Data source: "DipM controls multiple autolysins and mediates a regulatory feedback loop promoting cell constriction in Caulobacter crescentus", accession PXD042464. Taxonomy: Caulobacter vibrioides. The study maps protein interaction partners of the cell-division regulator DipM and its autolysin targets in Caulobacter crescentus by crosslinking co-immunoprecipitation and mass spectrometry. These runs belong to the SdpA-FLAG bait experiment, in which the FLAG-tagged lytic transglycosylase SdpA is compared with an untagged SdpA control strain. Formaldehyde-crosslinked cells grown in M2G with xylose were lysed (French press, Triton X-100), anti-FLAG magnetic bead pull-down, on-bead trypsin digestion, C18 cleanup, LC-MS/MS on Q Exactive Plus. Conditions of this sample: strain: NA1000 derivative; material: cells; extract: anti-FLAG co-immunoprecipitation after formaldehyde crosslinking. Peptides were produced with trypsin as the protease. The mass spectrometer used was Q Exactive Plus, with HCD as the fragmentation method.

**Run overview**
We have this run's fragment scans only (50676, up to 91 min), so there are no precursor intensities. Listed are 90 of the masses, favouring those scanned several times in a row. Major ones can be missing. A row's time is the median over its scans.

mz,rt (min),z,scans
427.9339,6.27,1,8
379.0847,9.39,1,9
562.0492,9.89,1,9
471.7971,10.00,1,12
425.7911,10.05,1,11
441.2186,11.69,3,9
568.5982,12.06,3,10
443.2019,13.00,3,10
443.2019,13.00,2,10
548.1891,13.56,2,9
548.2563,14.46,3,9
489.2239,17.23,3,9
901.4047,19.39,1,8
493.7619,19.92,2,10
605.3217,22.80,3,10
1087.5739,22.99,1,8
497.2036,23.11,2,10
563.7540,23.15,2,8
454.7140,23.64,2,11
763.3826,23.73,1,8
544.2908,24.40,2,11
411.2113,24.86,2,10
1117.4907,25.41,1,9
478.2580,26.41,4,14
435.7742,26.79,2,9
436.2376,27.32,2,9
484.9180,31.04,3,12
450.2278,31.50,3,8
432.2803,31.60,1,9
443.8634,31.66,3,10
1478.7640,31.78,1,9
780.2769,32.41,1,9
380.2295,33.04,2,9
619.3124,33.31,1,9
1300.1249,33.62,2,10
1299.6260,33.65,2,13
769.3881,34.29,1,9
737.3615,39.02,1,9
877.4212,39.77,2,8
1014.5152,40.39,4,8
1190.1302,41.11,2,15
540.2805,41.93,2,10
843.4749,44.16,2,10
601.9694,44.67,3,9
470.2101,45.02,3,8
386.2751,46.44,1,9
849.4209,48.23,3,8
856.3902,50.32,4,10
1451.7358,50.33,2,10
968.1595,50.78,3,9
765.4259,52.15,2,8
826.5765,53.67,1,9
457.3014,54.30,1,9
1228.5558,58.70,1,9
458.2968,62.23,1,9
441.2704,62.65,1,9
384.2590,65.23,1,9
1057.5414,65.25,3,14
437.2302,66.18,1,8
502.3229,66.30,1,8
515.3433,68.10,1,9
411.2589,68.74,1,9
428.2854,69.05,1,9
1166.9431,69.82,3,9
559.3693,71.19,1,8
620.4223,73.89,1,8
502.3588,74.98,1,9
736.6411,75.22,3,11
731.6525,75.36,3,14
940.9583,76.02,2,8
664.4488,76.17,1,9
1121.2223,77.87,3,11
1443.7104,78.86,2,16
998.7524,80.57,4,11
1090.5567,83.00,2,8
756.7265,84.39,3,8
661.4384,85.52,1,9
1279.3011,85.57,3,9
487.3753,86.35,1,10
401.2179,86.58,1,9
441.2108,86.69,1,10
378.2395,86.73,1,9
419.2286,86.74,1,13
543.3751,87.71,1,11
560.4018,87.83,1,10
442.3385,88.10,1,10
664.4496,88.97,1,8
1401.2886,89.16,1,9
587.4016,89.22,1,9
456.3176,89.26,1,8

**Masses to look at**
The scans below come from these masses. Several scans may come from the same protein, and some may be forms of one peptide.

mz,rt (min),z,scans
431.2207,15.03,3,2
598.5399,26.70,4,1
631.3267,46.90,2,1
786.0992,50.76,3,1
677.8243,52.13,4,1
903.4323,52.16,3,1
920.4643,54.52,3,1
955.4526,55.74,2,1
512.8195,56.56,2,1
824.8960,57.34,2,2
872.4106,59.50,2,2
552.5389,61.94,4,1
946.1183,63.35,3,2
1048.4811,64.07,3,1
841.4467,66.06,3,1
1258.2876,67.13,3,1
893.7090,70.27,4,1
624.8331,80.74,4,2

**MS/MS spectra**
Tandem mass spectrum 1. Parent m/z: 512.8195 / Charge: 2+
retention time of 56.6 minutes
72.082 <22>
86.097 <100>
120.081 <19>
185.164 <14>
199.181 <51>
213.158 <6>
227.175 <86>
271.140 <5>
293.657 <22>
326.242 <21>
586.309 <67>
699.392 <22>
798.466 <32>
What it could be:
#1 LLVLPAWGR (0.90)
Source protein: L-lysine 6-oxidase (CCNA_00591, A0A0H3C436)
Fragment annotation:
72.082 <22> [imm(V)]
86.097 <100> [imm(L/I)]
120.081 <19> [?]
185.164 <14> [int(LV-CO)]
199.181 <51> [a2]
213.158 <6> [int(LV)]
227.175 <86> [b2]
271.140 <5> [?]
293.657 <22> [y5^2]
326.242 <21> [b3]
586.309 <67> [y5]
699.392 <22> [y6]
798.466 <32> [y7]

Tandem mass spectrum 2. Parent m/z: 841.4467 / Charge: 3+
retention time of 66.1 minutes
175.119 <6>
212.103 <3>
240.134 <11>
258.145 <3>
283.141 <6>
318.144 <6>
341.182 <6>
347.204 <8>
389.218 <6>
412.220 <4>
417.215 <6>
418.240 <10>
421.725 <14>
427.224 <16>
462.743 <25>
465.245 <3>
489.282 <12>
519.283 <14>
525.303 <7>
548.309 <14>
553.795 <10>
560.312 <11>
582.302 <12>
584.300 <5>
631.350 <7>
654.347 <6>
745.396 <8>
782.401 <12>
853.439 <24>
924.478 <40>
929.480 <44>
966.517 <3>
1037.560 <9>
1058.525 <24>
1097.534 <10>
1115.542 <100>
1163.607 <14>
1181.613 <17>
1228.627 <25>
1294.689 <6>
What it could be:
#1 APATAIEQAALSGLLGESPNAAAAATR (0.98)
Source protein: DNA gyrase subunit B (gyrB, B8GXQ0)
Fragment annotation:
175.119 <6> [y1]
212.103 <3> [int(PN)]
240.134 <11> [b3]
258.145 <3> [int(LSG)]
283.141 <6> [int(PNA)]
318.144 <6> [?]
341.182 <6> [b4]
347.204 <8> [y3]
389.218 <6> [?]
412.220 <4> [b5]
417.215 <6> [?]
418.240 <10> [y4]
421.725 <14> [y9^2]
427.224 <16> [?]
462.743 <25> [?]
465.245 <3> [y10^2]
489.282 <12> [y5]
519.283 <14> [?]
525.303 <7> [b6]
548.309 <14> [?]
553.795 <10> [?]
560.312 <11> [y6]
582.302 <12> [?]
584.300 <5> [?]
631.350 <7> [y7]
654.347 <6> [b7]
745.396 <8> [y8]
782.401 <12> [b8]
853.439 <24> [b9]
924.478 <40> [b10]
929.480 <44> [y10]
966.517 <3> [?]
1037.560 <9> [b11]
1058.525 <24> [y11]
1097.534 <10> [y12-H2O]
1115.542 <100> [y12]
1163.607 <14> [b13-H2O]
1181.613 <17> [b13]
1228.627 <25> [y13]
1294.689 <6> [b14]

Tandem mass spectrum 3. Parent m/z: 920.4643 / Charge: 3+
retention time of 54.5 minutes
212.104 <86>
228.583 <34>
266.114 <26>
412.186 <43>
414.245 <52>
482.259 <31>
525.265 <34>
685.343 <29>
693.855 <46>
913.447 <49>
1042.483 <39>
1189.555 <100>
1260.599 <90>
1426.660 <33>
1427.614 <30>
What it could be:
#1 NPAELPHKDLGVDIAFEC[Carbamidomethyl]TGIFTSK (0.90)
Source protein: Glyceraldehyde 3-phosphate dehydrogenase (CCNA_03358, A0A0H3CEP3)
Fragment annotation:
212.104 <86> [b2]
228.583 <34> [?]
266.114 <26> [b3-NH3]
412.186 <43> [b4]
414.245 <52> [?]
482.259 <31> [y4]
525.265 <34> [b5]
685.343 <29> [b13-NH3^2]
693.855 <46> [b13^2]
913.447 <49> [y8]
1042.483 <39> [y9]
1189.555 <100> [y10]
1260.599 <90> [y11]
1426.660 <33> [?]
1427.614 <30> [?]

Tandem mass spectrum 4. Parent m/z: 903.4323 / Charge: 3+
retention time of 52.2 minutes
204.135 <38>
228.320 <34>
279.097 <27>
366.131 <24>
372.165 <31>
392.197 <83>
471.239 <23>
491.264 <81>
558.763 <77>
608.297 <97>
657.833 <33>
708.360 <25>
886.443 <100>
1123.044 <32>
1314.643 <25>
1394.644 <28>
What it could be:
#1 YDSVHGRFPGVVTSGEDWIDVGMGK (0.90)
Source protein: Glyceraldehyde 3-phosphate dehydrogenase (CCNA_03358, A0A0H3CEP3)
Fragment annotation:
204.135 <38> [y2]
228.320 <34> [?]
279.097 <27> [b2]
366.131 <24> [b3]
372.165 <31> [?]
392.197 <83> [y4]
471.239 <23> [?]
491.264 <81> [y5]
558.763 <77> [b10^2]
608.297 <97> [b11^2]
657.833 <33> [b12^2]
708.360 <25> [b13^2]
886.443 <100> [?]
1123.044 <32> [?]
1314.643 <25> [b12]
1394.644 <28> [y13]

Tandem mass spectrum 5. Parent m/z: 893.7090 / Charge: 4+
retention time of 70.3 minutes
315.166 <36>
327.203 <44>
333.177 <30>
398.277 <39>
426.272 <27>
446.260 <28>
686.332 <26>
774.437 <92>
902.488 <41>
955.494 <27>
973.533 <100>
What it could be:
#1 GVLGVTDEALVSTDFNHIAESSTAALAQTQVIEGK (0.60)
Source protein: Glyceraldehyde 3-phosphate dehydrogenase (CCNA_03358, A0A0H3CEP3), if the peptide is right
Fragment annotation:
315.166 <36> [y3-H2O]
327.203 <44> [b4]
333.177 <30> [y3]
398.277 <39> [a5]
426.272 <27> [b5]
446.260 <28> [y4]
686.332 <26> [?]
774.437 <92> [y7]
902.488 <41> [y8]
955.494 <27> [?]
973.533 <100> [y9]

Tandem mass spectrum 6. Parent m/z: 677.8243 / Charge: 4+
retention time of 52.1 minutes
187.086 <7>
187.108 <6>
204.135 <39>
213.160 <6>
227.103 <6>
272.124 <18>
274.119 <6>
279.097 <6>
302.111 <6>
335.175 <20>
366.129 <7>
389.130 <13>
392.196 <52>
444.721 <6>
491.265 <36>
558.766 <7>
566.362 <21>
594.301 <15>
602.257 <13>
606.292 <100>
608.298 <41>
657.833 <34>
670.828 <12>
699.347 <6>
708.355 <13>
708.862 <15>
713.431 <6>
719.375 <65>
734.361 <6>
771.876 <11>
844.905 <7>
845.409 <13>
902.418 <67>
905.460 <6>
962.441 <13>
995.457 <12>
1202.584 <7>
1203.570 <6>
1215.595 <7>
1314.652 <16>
The same neutral mass as scan 4, at another charge and at about the same time. The peaks in common include scan 4's b10^2, b11^2, b12, b12^2, b13^2, y2, y4 and y5.
What it could be:
#1 YDSVHGRFPGVVTSGEDWIDVGMGK (0.99)
Source protein: Glyceraldehyde 3-phosphate dehydrogenase (CCNA_03358, A0A0H3CEP3)
Fragment annotation:
187.086 <7> [?]
187.108 <6> [y2-NH3]
204.135 <39> [y2]
213.160 <6> [?]
227.103 <6> [?]
272.124 <18> [int(DVG)]
274.119 <6> [int(DW-CO)]
279.097 <6> [b2]
302.111 <6> [int(DW)]
335.175 <20> [y3]
366.129 <7> [b3]
389.130 <13> [int(SGED)]
392.196 <52> [y4]
444.721 <6> [y8-NH3^2]
491.265 <36> [y5]
558.766 <7> [b10^2]
566.362 <21> [?]
594.301 <15> [?]
602.257 <13> [b5]
606.292 <100> [y6]
608.298 <41> [b11^2]
657.833 <34> [b12^2]
670.828 <12> [?]
699.347 <6> [b13-H2O^2]
708.355 <13> [b13^2]
708.862 <15> [b13^2 M+1]
713.431 <6> [?]
719.375 <65> [y7]
734.361 <6> [?]
771.876 <11> [b15-NH3^2]
844.905 <7> [b16^2]
845.409 <13> [b16^2 M+1]
902.418 <67> [b17^2]
905.460 <6> [y8]
962.441 <13> [b8]
995.457 <12> [b18^2]
1202.584 <7> [?]
1203.570 <6> [?]
1215.595 <7> [b11]
1314.652 <16> [b12]

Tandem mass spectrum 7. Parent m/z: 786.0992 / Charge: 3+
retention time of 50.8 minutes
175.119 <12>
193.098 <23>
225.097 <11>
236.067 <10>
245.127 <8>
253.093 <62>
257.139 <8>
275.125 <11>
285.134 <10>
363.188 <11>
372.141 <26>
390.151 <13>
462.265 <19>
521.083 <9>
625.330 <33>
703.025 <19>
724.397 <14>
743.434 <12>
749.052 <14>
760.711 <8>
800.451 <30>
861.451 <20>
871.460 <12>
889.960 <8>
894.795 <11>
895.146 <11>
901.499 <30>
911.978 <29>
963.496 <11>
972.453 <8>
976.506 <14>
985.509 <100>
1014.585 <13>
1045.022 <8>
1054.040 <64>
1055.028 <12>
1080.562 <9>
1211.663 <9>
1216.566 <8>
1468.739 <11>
What it could be:
#1 IKGAASIGSEPSIMLTGPALVSEK (0.90)
Source protein: 3-ketoacyl-CoA thiolase (CCNA_00075, A0A0H3C565)
Fragment annotation:
175.119 <12> [?]
193.098 <23> [?]
225.097 <11> [?]
236.067 <10> [?]
245.127 <8> [?]
253.093 <62> [?]
257.139 <8> [?]
275.125 <11> [?]
285.134 <10> [?]
363.188 <11> [y3]
372.141 <26> [?]
390.151 <13> [?]
462.265 <19> [?]
521.083 <9> [?]
625.330 <33> [?]
703.025 <19> [?]
724.397 <14> [?]
743.434 <12> [y7]
749.052 <14> [?]
760.711 <8> [?]
800.451 <30> [y8]
861.451 <20> [?]
871.460 <12> [?]
889.960 <8> [?]
894.795 <11> [?]
895.146 <11> [?]
901.499 <30> [y9]
911.978 <29> [?]
963.496 <11> [?]
972.453 <8> [?]
976.506 <14> [?]
985.509 <100> [y20-NH3^2]
1014.585 <13> [y10]
1045.022 <8> [?]
1054.040 <64> [?]
1055.028 <12> [?]
1080.562 <9> [b12-H2O]
1211.663 <9> [b13]
1216.566 <8> [?]
1468.739 <11> [?]

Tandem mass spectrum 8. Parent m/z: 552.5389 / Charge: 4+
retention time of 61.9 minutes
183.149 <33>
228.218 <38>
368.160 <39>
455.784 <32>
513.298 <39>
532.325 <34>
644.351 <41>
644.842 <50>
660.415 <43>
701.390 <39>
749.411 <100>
What it could be:
#1 FNTEFAPLFDDHLKPIFR (0.90)
Source protein: L-lysine 6-oxidase (CCNA_00591, A0A0H3C436)
Fragment annotation:
183.149 <33> [?]
228.218 <38> [?]
368.160 <39> [?]
455.784 <32> [y7^2]
513.298 <39> [y8^2]
532.325 <34> [y4]
644.351 <41> [y10^2]
644.842 <50> [?]
660.415 <43> [y5]
701.390 <39> [?]
749.411 <100> [y12^2]

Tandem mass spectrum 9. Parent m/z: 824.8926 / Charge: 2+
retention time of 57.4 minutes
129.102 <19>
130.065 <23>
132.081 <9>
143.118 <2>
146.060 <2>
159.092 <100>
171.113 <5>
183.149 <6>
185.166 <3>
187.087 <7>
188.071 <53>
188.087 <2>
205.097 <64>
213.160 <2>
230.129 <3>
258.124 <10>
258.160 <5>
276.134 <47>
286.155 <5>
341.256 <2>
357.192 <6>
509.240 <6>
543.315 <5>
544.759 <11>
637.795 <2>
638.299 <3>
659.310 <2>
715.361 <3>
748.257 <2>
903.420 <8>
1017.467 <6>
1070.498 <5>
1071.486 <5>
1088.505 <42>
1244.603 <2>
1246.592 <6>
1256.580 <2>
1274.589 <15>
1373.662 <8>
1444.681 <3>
What it could be: not identified

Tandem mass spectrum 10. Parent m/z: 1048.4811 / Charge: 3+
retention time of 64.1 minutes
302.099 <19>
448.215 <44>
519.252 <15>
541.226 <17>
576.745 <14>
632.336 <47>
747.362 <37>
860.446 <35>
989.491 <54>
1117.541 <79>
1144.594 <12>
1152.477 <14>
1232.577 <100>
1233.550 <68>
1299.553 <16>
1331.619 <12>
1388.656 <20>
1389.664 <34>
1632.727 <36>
What it could be:
#1 YLKDDAEMDAFLVDEGVDGAELDLASGER (0.99)
Source protein: DNA gyrase subunit B (gyrB, B8GXQ0)
Fragment annotation:
302.099 <19> [int(DDA)]
448.215 <44> [y4]
519.252 <15> [y5]
541.226 <17> [b9^2]
576.745 <14> [b10^2]
632.336 <47> [y6]
747.362 <37> [y7]
860.446 <35> [y8]
989.491 <54> [y9]
1117.541 <79> [y11]
1144.594 <12> [?]
1152.477 <14> [b10]
1232.577 <100> [y12]
1233.550 <68> [?]
1299.553 <16> [b11]
1331.619 <12> [y13]
1388.656 <20> [y14]
1389.664 <34> [y14 M+1]
1632.727 <36> [y16]

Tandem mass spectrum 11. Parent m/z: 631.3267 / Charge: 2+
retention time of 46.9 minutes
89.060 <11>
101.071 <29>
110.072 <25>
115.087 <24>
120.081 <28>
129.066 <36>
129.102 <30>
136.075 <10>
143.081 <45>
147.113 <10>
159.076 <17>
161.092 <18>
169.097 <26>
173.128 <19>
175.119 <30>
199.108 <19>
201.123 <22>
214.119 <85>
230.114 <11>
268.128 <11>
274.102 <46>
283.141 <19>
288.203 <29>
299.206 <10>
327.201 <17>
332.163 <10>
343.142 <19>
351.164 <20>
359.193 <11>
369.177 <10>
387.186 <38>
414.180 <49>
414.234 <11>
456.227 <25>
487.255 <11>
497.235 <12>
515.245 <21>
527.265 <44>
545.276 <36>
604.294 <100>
What it could be:
#1 AAALSMIPTSTGAA (0.99)
Source protein: Glyceraldehyde 3-phosphate dehydrogenase (CCNA_03358, A0A0H3CEP3)
Fragment annotation:
89.060 <11> [?]
101.071 <29> [?]
110.072 <25> [?]
115.087 <24> [a2]
120.081 <28> [?]
129.066 <36> [?]
129.102 <30> [?]
136.075 <10> [?]
143.081 <45> [b2]
147.113 <10> [?]
159.076 <17> [?]
161.092 <18> [y2]
169.097 <26> [?]
173.128 <19> [?]
175.119 <30> [?]
199.108 <19> [?]
201.123 <22> [?]
214.119 <85> [b3]
230.114 <11> [int(TGA)]
268.128 <11> [?]
274.102 <46> [?]
283.141 <19> [?]
288.203 <29> [?]
299.206 <10> [a4]
327.201 <17> [b4]
332.163 <10> [int(LSM)]
343.142 <19> [?]
351.164 <20> [?]
359.193 <11> [?]
369.177 <10> [?]
387.186 <38> [int(PTST)]
414.180 <49> [?]
414.234 <11> [b5]
456.227 <25> [?]
487.255 <11> [?]
497.235 <12> [?]
515.245 <21> [int(PTSTGA)]
527.265 <44> [b6-H2O]
545.276 <36> [b6]
604.294 <100> [y7]

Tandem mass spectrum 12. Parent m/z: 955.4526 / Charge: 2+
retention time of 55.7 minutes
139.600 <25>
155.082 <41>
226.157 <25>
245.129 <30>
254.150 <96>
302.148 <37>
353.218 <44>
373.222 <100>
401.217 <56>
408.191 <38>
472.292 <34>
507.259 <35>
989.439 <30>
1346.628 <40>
What it could be:
#1 FPGVVTSGEDWIDVGM[Oxidation]GK (0.90)
Source protein: Glyceraldehyde 3-phosphate dehydrogenase (CCNA_03358, A0A0H3CEP3)
Fragment annotation:
139.600 <25> [?]
155.082 <41> [?]
226.157 <25> [?]
245.129 <30> [b2]
254.150 <96> [int(PGV)]
302.148 <37> [b3]
353.218 <44> [int(PGVV)]
373.222 <100> [a4]
401.217 <56> [b4]
408.191 <38> [y4]
472.292 <34> [?]
507.259 <35> [y5]
989.439 <30> [?]
1346.628 <40> [y13-CH4SO]

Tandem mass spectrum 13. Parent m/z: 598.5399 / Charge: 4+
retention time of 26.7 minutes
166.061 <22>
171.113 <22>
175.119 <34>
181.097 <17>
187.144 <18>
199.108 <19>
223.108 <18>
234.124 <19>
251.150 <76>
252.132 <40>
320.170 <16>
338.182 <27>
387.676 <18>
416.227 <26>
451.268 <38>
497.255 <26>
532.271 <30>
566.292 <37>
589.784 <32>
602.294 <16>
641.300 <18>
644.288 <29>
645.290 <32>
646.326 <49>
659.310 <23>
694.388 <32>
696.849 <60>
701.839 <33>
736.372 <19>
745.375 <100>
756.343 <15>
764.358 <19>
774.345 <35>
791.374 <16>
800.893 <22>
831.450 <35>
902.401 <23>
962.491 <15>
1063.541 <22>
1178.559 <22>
What it could be:
#1 IHSYTGDQPTLDTMHKDLYR (0.99)
Source protein: Glyceraldehyde 3-phosphate dehydrogenase (CCNA_03358, A0A0H3CEP3)
Fragment annotation:
166.061 <22> [?]
171.113 <22> [int(PT-CO)]
175.119 <34> [y1]
181.097 <17> [int(PT-H2O)]
187.144 <18> [?]
199.108 <19> [int(PT)]
223.108 <18> [?]
234.124 <19> [?]
251.150 <76> [b2]
252.132 <40> [?]
320.170 <16> [b3-H2O]
338.182 <27> [b3]
387.676 <18> [b7^2]
416.227 <26> [y6^2]
451.268 <38> [y3]
497.255 <26> [y12^3]
532.271 <30> [y8^2]
566.292 <37> [y4]
589.784 <32> [y9^2]
602.294 <16> [b5]
641.300 <18> [b6-H2O]
644.288 <29> [?]
645.290 <32> [?]
646.326 <49> [y10^2]
659.310 <23> [b6]
694.388 <32> [y5]
696.849 <60> [y11^2]
701.839 <33> [?]
736.372 <19> [y12-H2O^2]
745.375 <100> [y12^2]
756.343 <15> [?]
764.358 <19> [?]
774.345 <35> [b7]
791.374 <16> [?]
800.893 <22> [y13-NH3^2]
831.450 <35> [y6]
902.401 <23> [b8]
962.491 <15> [y7]
1063.541 <22> [y8]
1178.559 <22> [y9]

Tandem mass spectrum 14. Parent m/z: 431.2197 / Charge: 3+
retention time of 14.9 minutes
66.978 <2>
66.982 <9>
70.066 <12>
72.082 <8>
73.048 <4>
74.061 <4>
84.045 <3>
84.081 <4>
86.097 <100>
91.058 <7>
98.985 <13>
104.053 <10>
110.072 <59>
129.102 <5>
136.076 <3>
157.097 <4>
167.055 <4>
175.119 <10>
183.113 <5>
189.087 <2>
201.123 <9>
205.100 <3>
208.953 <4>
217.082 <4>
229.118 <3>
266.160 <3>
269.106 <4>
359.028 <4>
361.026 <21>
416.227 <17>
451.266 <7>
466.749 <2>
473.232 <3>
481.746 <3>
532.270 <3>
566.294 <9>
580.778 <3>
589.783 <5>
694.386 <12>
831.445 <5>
Against scan 13, the neutral mass is about 1099.49 Da lighter. Shared peaks include that scan's y1, y3, y4, y5, y6, y6^2, y8^2 and y9^2.
What it could be:
#1 LDTMHKDLYR (0.99)
Source protein: Glyceraldehyde 3-phosphate dehydrogenase (CCNA_03358, A0A0H3CEP3)
Fragment annotation:
66.978 <2> [?]
66.982 <9> [?]
70.066 <12> [?]
72.082 <8> [?]
73.048 <4> [?]
74.061 <4> [imm(T)]
84.045 <3> [?]
84.081 <4> [imm(K-NH3)]
86.097 <100> [imm(L/I)]
91.058 <7> [?]
98.985 <13> [?]
104.053 <10> [imm(M)]
110.072 <59> [imm(H)]
129.102 <5> [?]
136.076 <3> [imm(Y)]
157.097 <4> [?]
167.055 <4> [?]
175.119 <10> [y1]
183.113 <5> [?]
189.087 <2> [int(DT-CO)]
201.123 <9> [a2]
205.100 <3> [?]
208.953 <4> [?]
217.082 <4> [int(DT)]
229.118 <3> [b2]
266.160 <3> [int(HK)]
269.106 <4> [int(MH)]
359.028 <4> [?]
361.026 <21> [?]
416.227 <17> [y6^2]
451.266 <7> [y3]
466.749 <2> [?]
473.232 <3> [y7-NH3^2]
481.746 <3> [y7^2]
532.270 <3> [y8^2]
566.294 <9> [y4]
580.778 <3> [y9-H2O^2]
589.783 <5> [y9^2]
694.386 <12> [y5]
831.445 <5> [y6]

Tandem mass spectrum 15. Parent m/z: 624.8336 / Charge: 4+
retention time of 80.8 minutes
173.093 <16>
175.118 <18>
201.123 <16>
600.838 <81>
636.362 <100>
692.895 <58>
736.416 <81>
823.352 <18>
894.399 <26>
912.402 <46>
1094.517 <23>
What it could be:
#1 DGSLHETTALSLATQVLEALRDR (0.90)
Source protein: 3-ketoacyl-CoA thiolase (CCNA_00075, A0A0H3C565)
Fragment annotation:
173.093 <16> [int(TA)]
175.118 <18> [y1]
201.123 <16> [int(SL)]
600.838 <81> [y10^2]
636.362 <100> [y11^2]
692.895 <58> [y12^2]
736.416 <81> [y13^2]
823.352 <18> [b8-H2O]
894.399 <26> [b9-H2O]
912.402 <46> [b9]
1094.517 <23> [b11-H2O]

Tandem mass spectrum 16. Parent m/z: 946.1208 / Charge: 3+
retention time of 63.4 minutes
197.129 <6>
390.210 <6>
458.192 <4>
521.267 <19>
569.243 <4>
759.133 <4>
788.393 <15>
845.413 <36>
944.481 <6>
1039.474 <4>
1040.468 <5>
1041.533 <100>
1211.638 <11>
What it could be:
#1 VGNSEEFYLGPETMAGLPVGPSVDTGGR (0.90)
Source protein: L-lysine 6-oxidase (CCNA_00591, A0A0H3C436)
Fragment annotation:
197.129 <6> [int(PV)]
390.210 <6> [y4]
458.192 <4> [?]
521.267 <19> [y11^2]
569.243 <4> [?]
759.133 <4> [?]
788.393 <15> [y8]
845.413 <36> [y9]
944.481 <6> [y10]
1039.474 <4> [b9]
1040.468 <5> [b9 M+1]
1041.533 <100> [y11]
1211.638 <11> [y13]

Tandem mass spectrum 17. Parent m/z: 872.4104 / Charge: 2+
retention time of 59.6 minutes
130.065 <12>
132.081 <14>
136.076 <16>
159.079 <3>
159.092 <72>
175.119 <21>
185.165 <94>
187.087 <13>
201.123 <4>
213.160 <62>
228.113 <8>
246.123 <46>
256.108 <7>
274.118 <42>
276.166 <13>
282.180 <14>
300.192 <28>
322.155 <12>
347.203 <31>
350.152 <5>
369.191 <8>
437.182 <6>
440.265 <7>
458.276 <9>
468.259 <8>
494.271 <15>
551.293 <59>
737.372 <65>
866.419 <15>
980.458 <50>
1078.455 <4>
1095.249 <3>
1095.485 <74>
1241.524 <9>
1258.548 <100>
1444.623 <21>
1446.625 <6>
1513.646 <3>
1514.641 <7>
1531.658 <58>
What it could be:
#1 VLSWYDNEWGFATR (0.99)
Source protein: Glyceraldehyde 3-phosphate dehydrogenase (CCNA_03358, A0A0H3CEP3)
Fragment annotation:
130.065 <12> [?]
132.081 <14> [?]
136.076 <16> [imm(Y)]
159.079 <3> [?]
159.092 <72> [imm(W)]
175.119 <21> [y1]
185.165 <94> [a2]
187.087 <13> [?]
201.123 <4> [int(LS)]
213.160 <62> [b2]
228.113 <8> [?]
246.123 <46> [int(SW-CO)]
256.108 <7> [int(SW-H2O)]
274.118 <42> [int(SW)]
276.166 <13> [y2]
282.180 <14> [b3-H2O]
300.192 <28> [b3]
322.155 <12> [int(WY-CO)]
347.203 <31> [y3]
350.152 <5> [int(WY)]
369.191 <8> [?]
437.182 <6> [int(SWY)]
440.265 <7> [?]
458.276 <9> [?]
468.259 <8> [b4-H2O]
494.271 <15> [y4]
551.293 <59> [y5]
737.372 <65> [y6]
866.419 <15> [y7]
980.458 <50> [y8]
1078.455 <4> [y9-NH3]
1095.249 <3> [?]
1095.485 <74> [y9]
1241.524 <9> [y10-NH3]
1258.548 <100> [y10]
1444.623 <21> [y11]
1446.625 <6> [?]
1513.646 <3> [y12-H2O]
1514.641 <7> [y12-NH3]
1531.658 <58> [y12]

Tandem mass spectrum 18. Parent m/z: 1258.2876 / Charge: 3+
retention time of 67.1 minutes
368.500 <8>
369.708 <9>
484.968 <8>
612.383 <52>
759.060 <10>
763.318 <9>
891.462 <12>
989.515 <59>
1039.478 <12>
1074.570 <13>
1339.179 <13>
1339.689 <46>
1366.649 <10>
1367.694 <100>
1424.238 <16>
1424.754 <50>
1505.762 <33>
What it could be:
#1 VGNSEEFYLGPETMAGLPVGPSVDTGGRDLDGGLPIR (0.60)
Source protein: L-lysine 6-oxidase (CCNA_00591, A0A0H3C436), if the peptide is right
Fragment annotation:
368.500 <8> [?]
369.708 <9> [?]
484.968 <8> [?]
612.383 <52> [y6]
759.060 <10> [?]
763.318 <9> [b7]
891.462 <12> [y18^2]
989.515 <59> [y20^2]
1039.478 <12> [b9]
1074.570 <13> [y22^2]
1339.179 <13> [y27^2]
1339.689 <46> [?]
1366.649 <10> [?]
1367.694 <100> [y28^2]
1424.238 <16> [y29^2]
1424.754 <50> [?]
1505.762 <33> [y30^2]

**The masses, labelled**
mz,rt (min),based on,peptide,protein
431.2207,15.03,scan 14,LDTMHKDLYR,Glyceraldehyde 3-phosphate dehydrogenase (A0A0H3CEP3)
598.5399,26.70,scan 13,IHSYTGDQPTLDTMHKDLYR,Glyceraldehyde 3-phosphate dehydrogenase (A0A0H3CEP3)
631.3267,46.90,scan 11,AAALSMIPTSTGAA,Glyceraldehyde 3-phosphate dehydrogenase (A0A0H3CEP3)
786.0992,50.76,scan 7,IKGAASIGSEPSIMLTGPALVSEK,3-ketoacyl-CoA thiolase (A0A0H3C565)
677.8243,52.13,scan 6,YDSVHGRFPGVVTSGEDWIDVGMGK,Glyceraldehyde 3-phosphate dehydrogenase (A0A0H3CEP3)
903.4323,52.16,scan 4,YDSVHGRFPGVVTSGEDWIDVGMGK,Glyceraldehyde 3-phosphate dehydrogenase (A0A0H3CEP3)
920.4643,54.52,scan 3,NPAELPHKDLGVDIAFEC[Carbamidomethyl]TGIFTSK,Glyceraldehyde 3-phosphate dehydrogenase (A0A0H3CEP3)
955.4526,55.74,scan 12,FPGVVTSGEDWIDVGM[Oxidation]GK,Glyceraldehyde 3-phosphate dehydrogenase (A0A0H3CEP3)
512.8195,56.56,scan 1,LLVLPAWGR,L-lysine 6-oxidase (A0A0H3C436)
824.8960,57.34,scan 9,unlabelled,-
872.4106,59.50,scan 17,VLSWYDNEWGFATR,Glyceraldehyde 3-phosphate dehydrogenase (A0A0H3CEP3)
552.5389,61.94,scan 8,FNTEFAPLFDDHLKPIFR,L-lysine 6-oxidase (A0A0H3C436)
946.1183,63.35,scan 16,VGNSEEFYLGPETMAGLPVGPSVDTGGR,L-lysine 6-oxidase (A0A0H3C436)
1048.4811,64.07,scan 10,YLKDDAEMDAFLVDEGVDGAELDLASGER,gyrB
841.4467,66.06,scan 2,APATAIEQAALSGLLGESPNAAAAATR,gyrB
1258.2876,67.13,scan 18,VGNSEEFYLGPETMAGLPVGPSVDTGGRDLDGGLPIR (uncertain),"L-lysine 6-oxidase (A0A0H3C436), if the peptide is right"
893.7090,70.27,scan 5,GVLGVTDEALVSTDFNHIAESSTAALAQTQVIEGK (uncertain),"Glyceraldehyde 3-phosphate dehydrogenase (A0A0H3CEP3), if the peptide is right"
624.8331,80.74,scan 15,DGSLHETTALSLATQVLEALRDR,3-ketoacyl-CoA thiolase (A0A0H3C565)

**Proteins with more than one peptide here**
- Scans 1, 8 and 16: 3 peptides of L-lysine 6-oxidase (CCNA_00591, A0A0H3C436). These scans cover residues 17-44, 243-251 and 351-368 of its 687 residues. Scan 18 may belong here too.
- Scans 2 and 10: 2 peptides of DNA gyrase subunit B (gyrB, B8GXQ0). These scans cover residues 562-590 and 617-643 of its 805 residues.
- Scans 3, 4, 6, 11, 12, 13, 14 and 17: 7 peptides of Glyceraldehyde 3-phosphate dehydrogenase (CCNA_03358, A0A0H3CEP3). These scans cover residues 49-73, 81-105, 179-198, 201-214 and 310-323 of its 335 residues. Scan 5 may belong here too.
- Scans 7 and 15: 2 peptides of 3-ketoacyl-CoA thiolase (CCNA_00075, A0A0H3C565). These scans cover residues 20-42 and 284-307 of its 401 residues.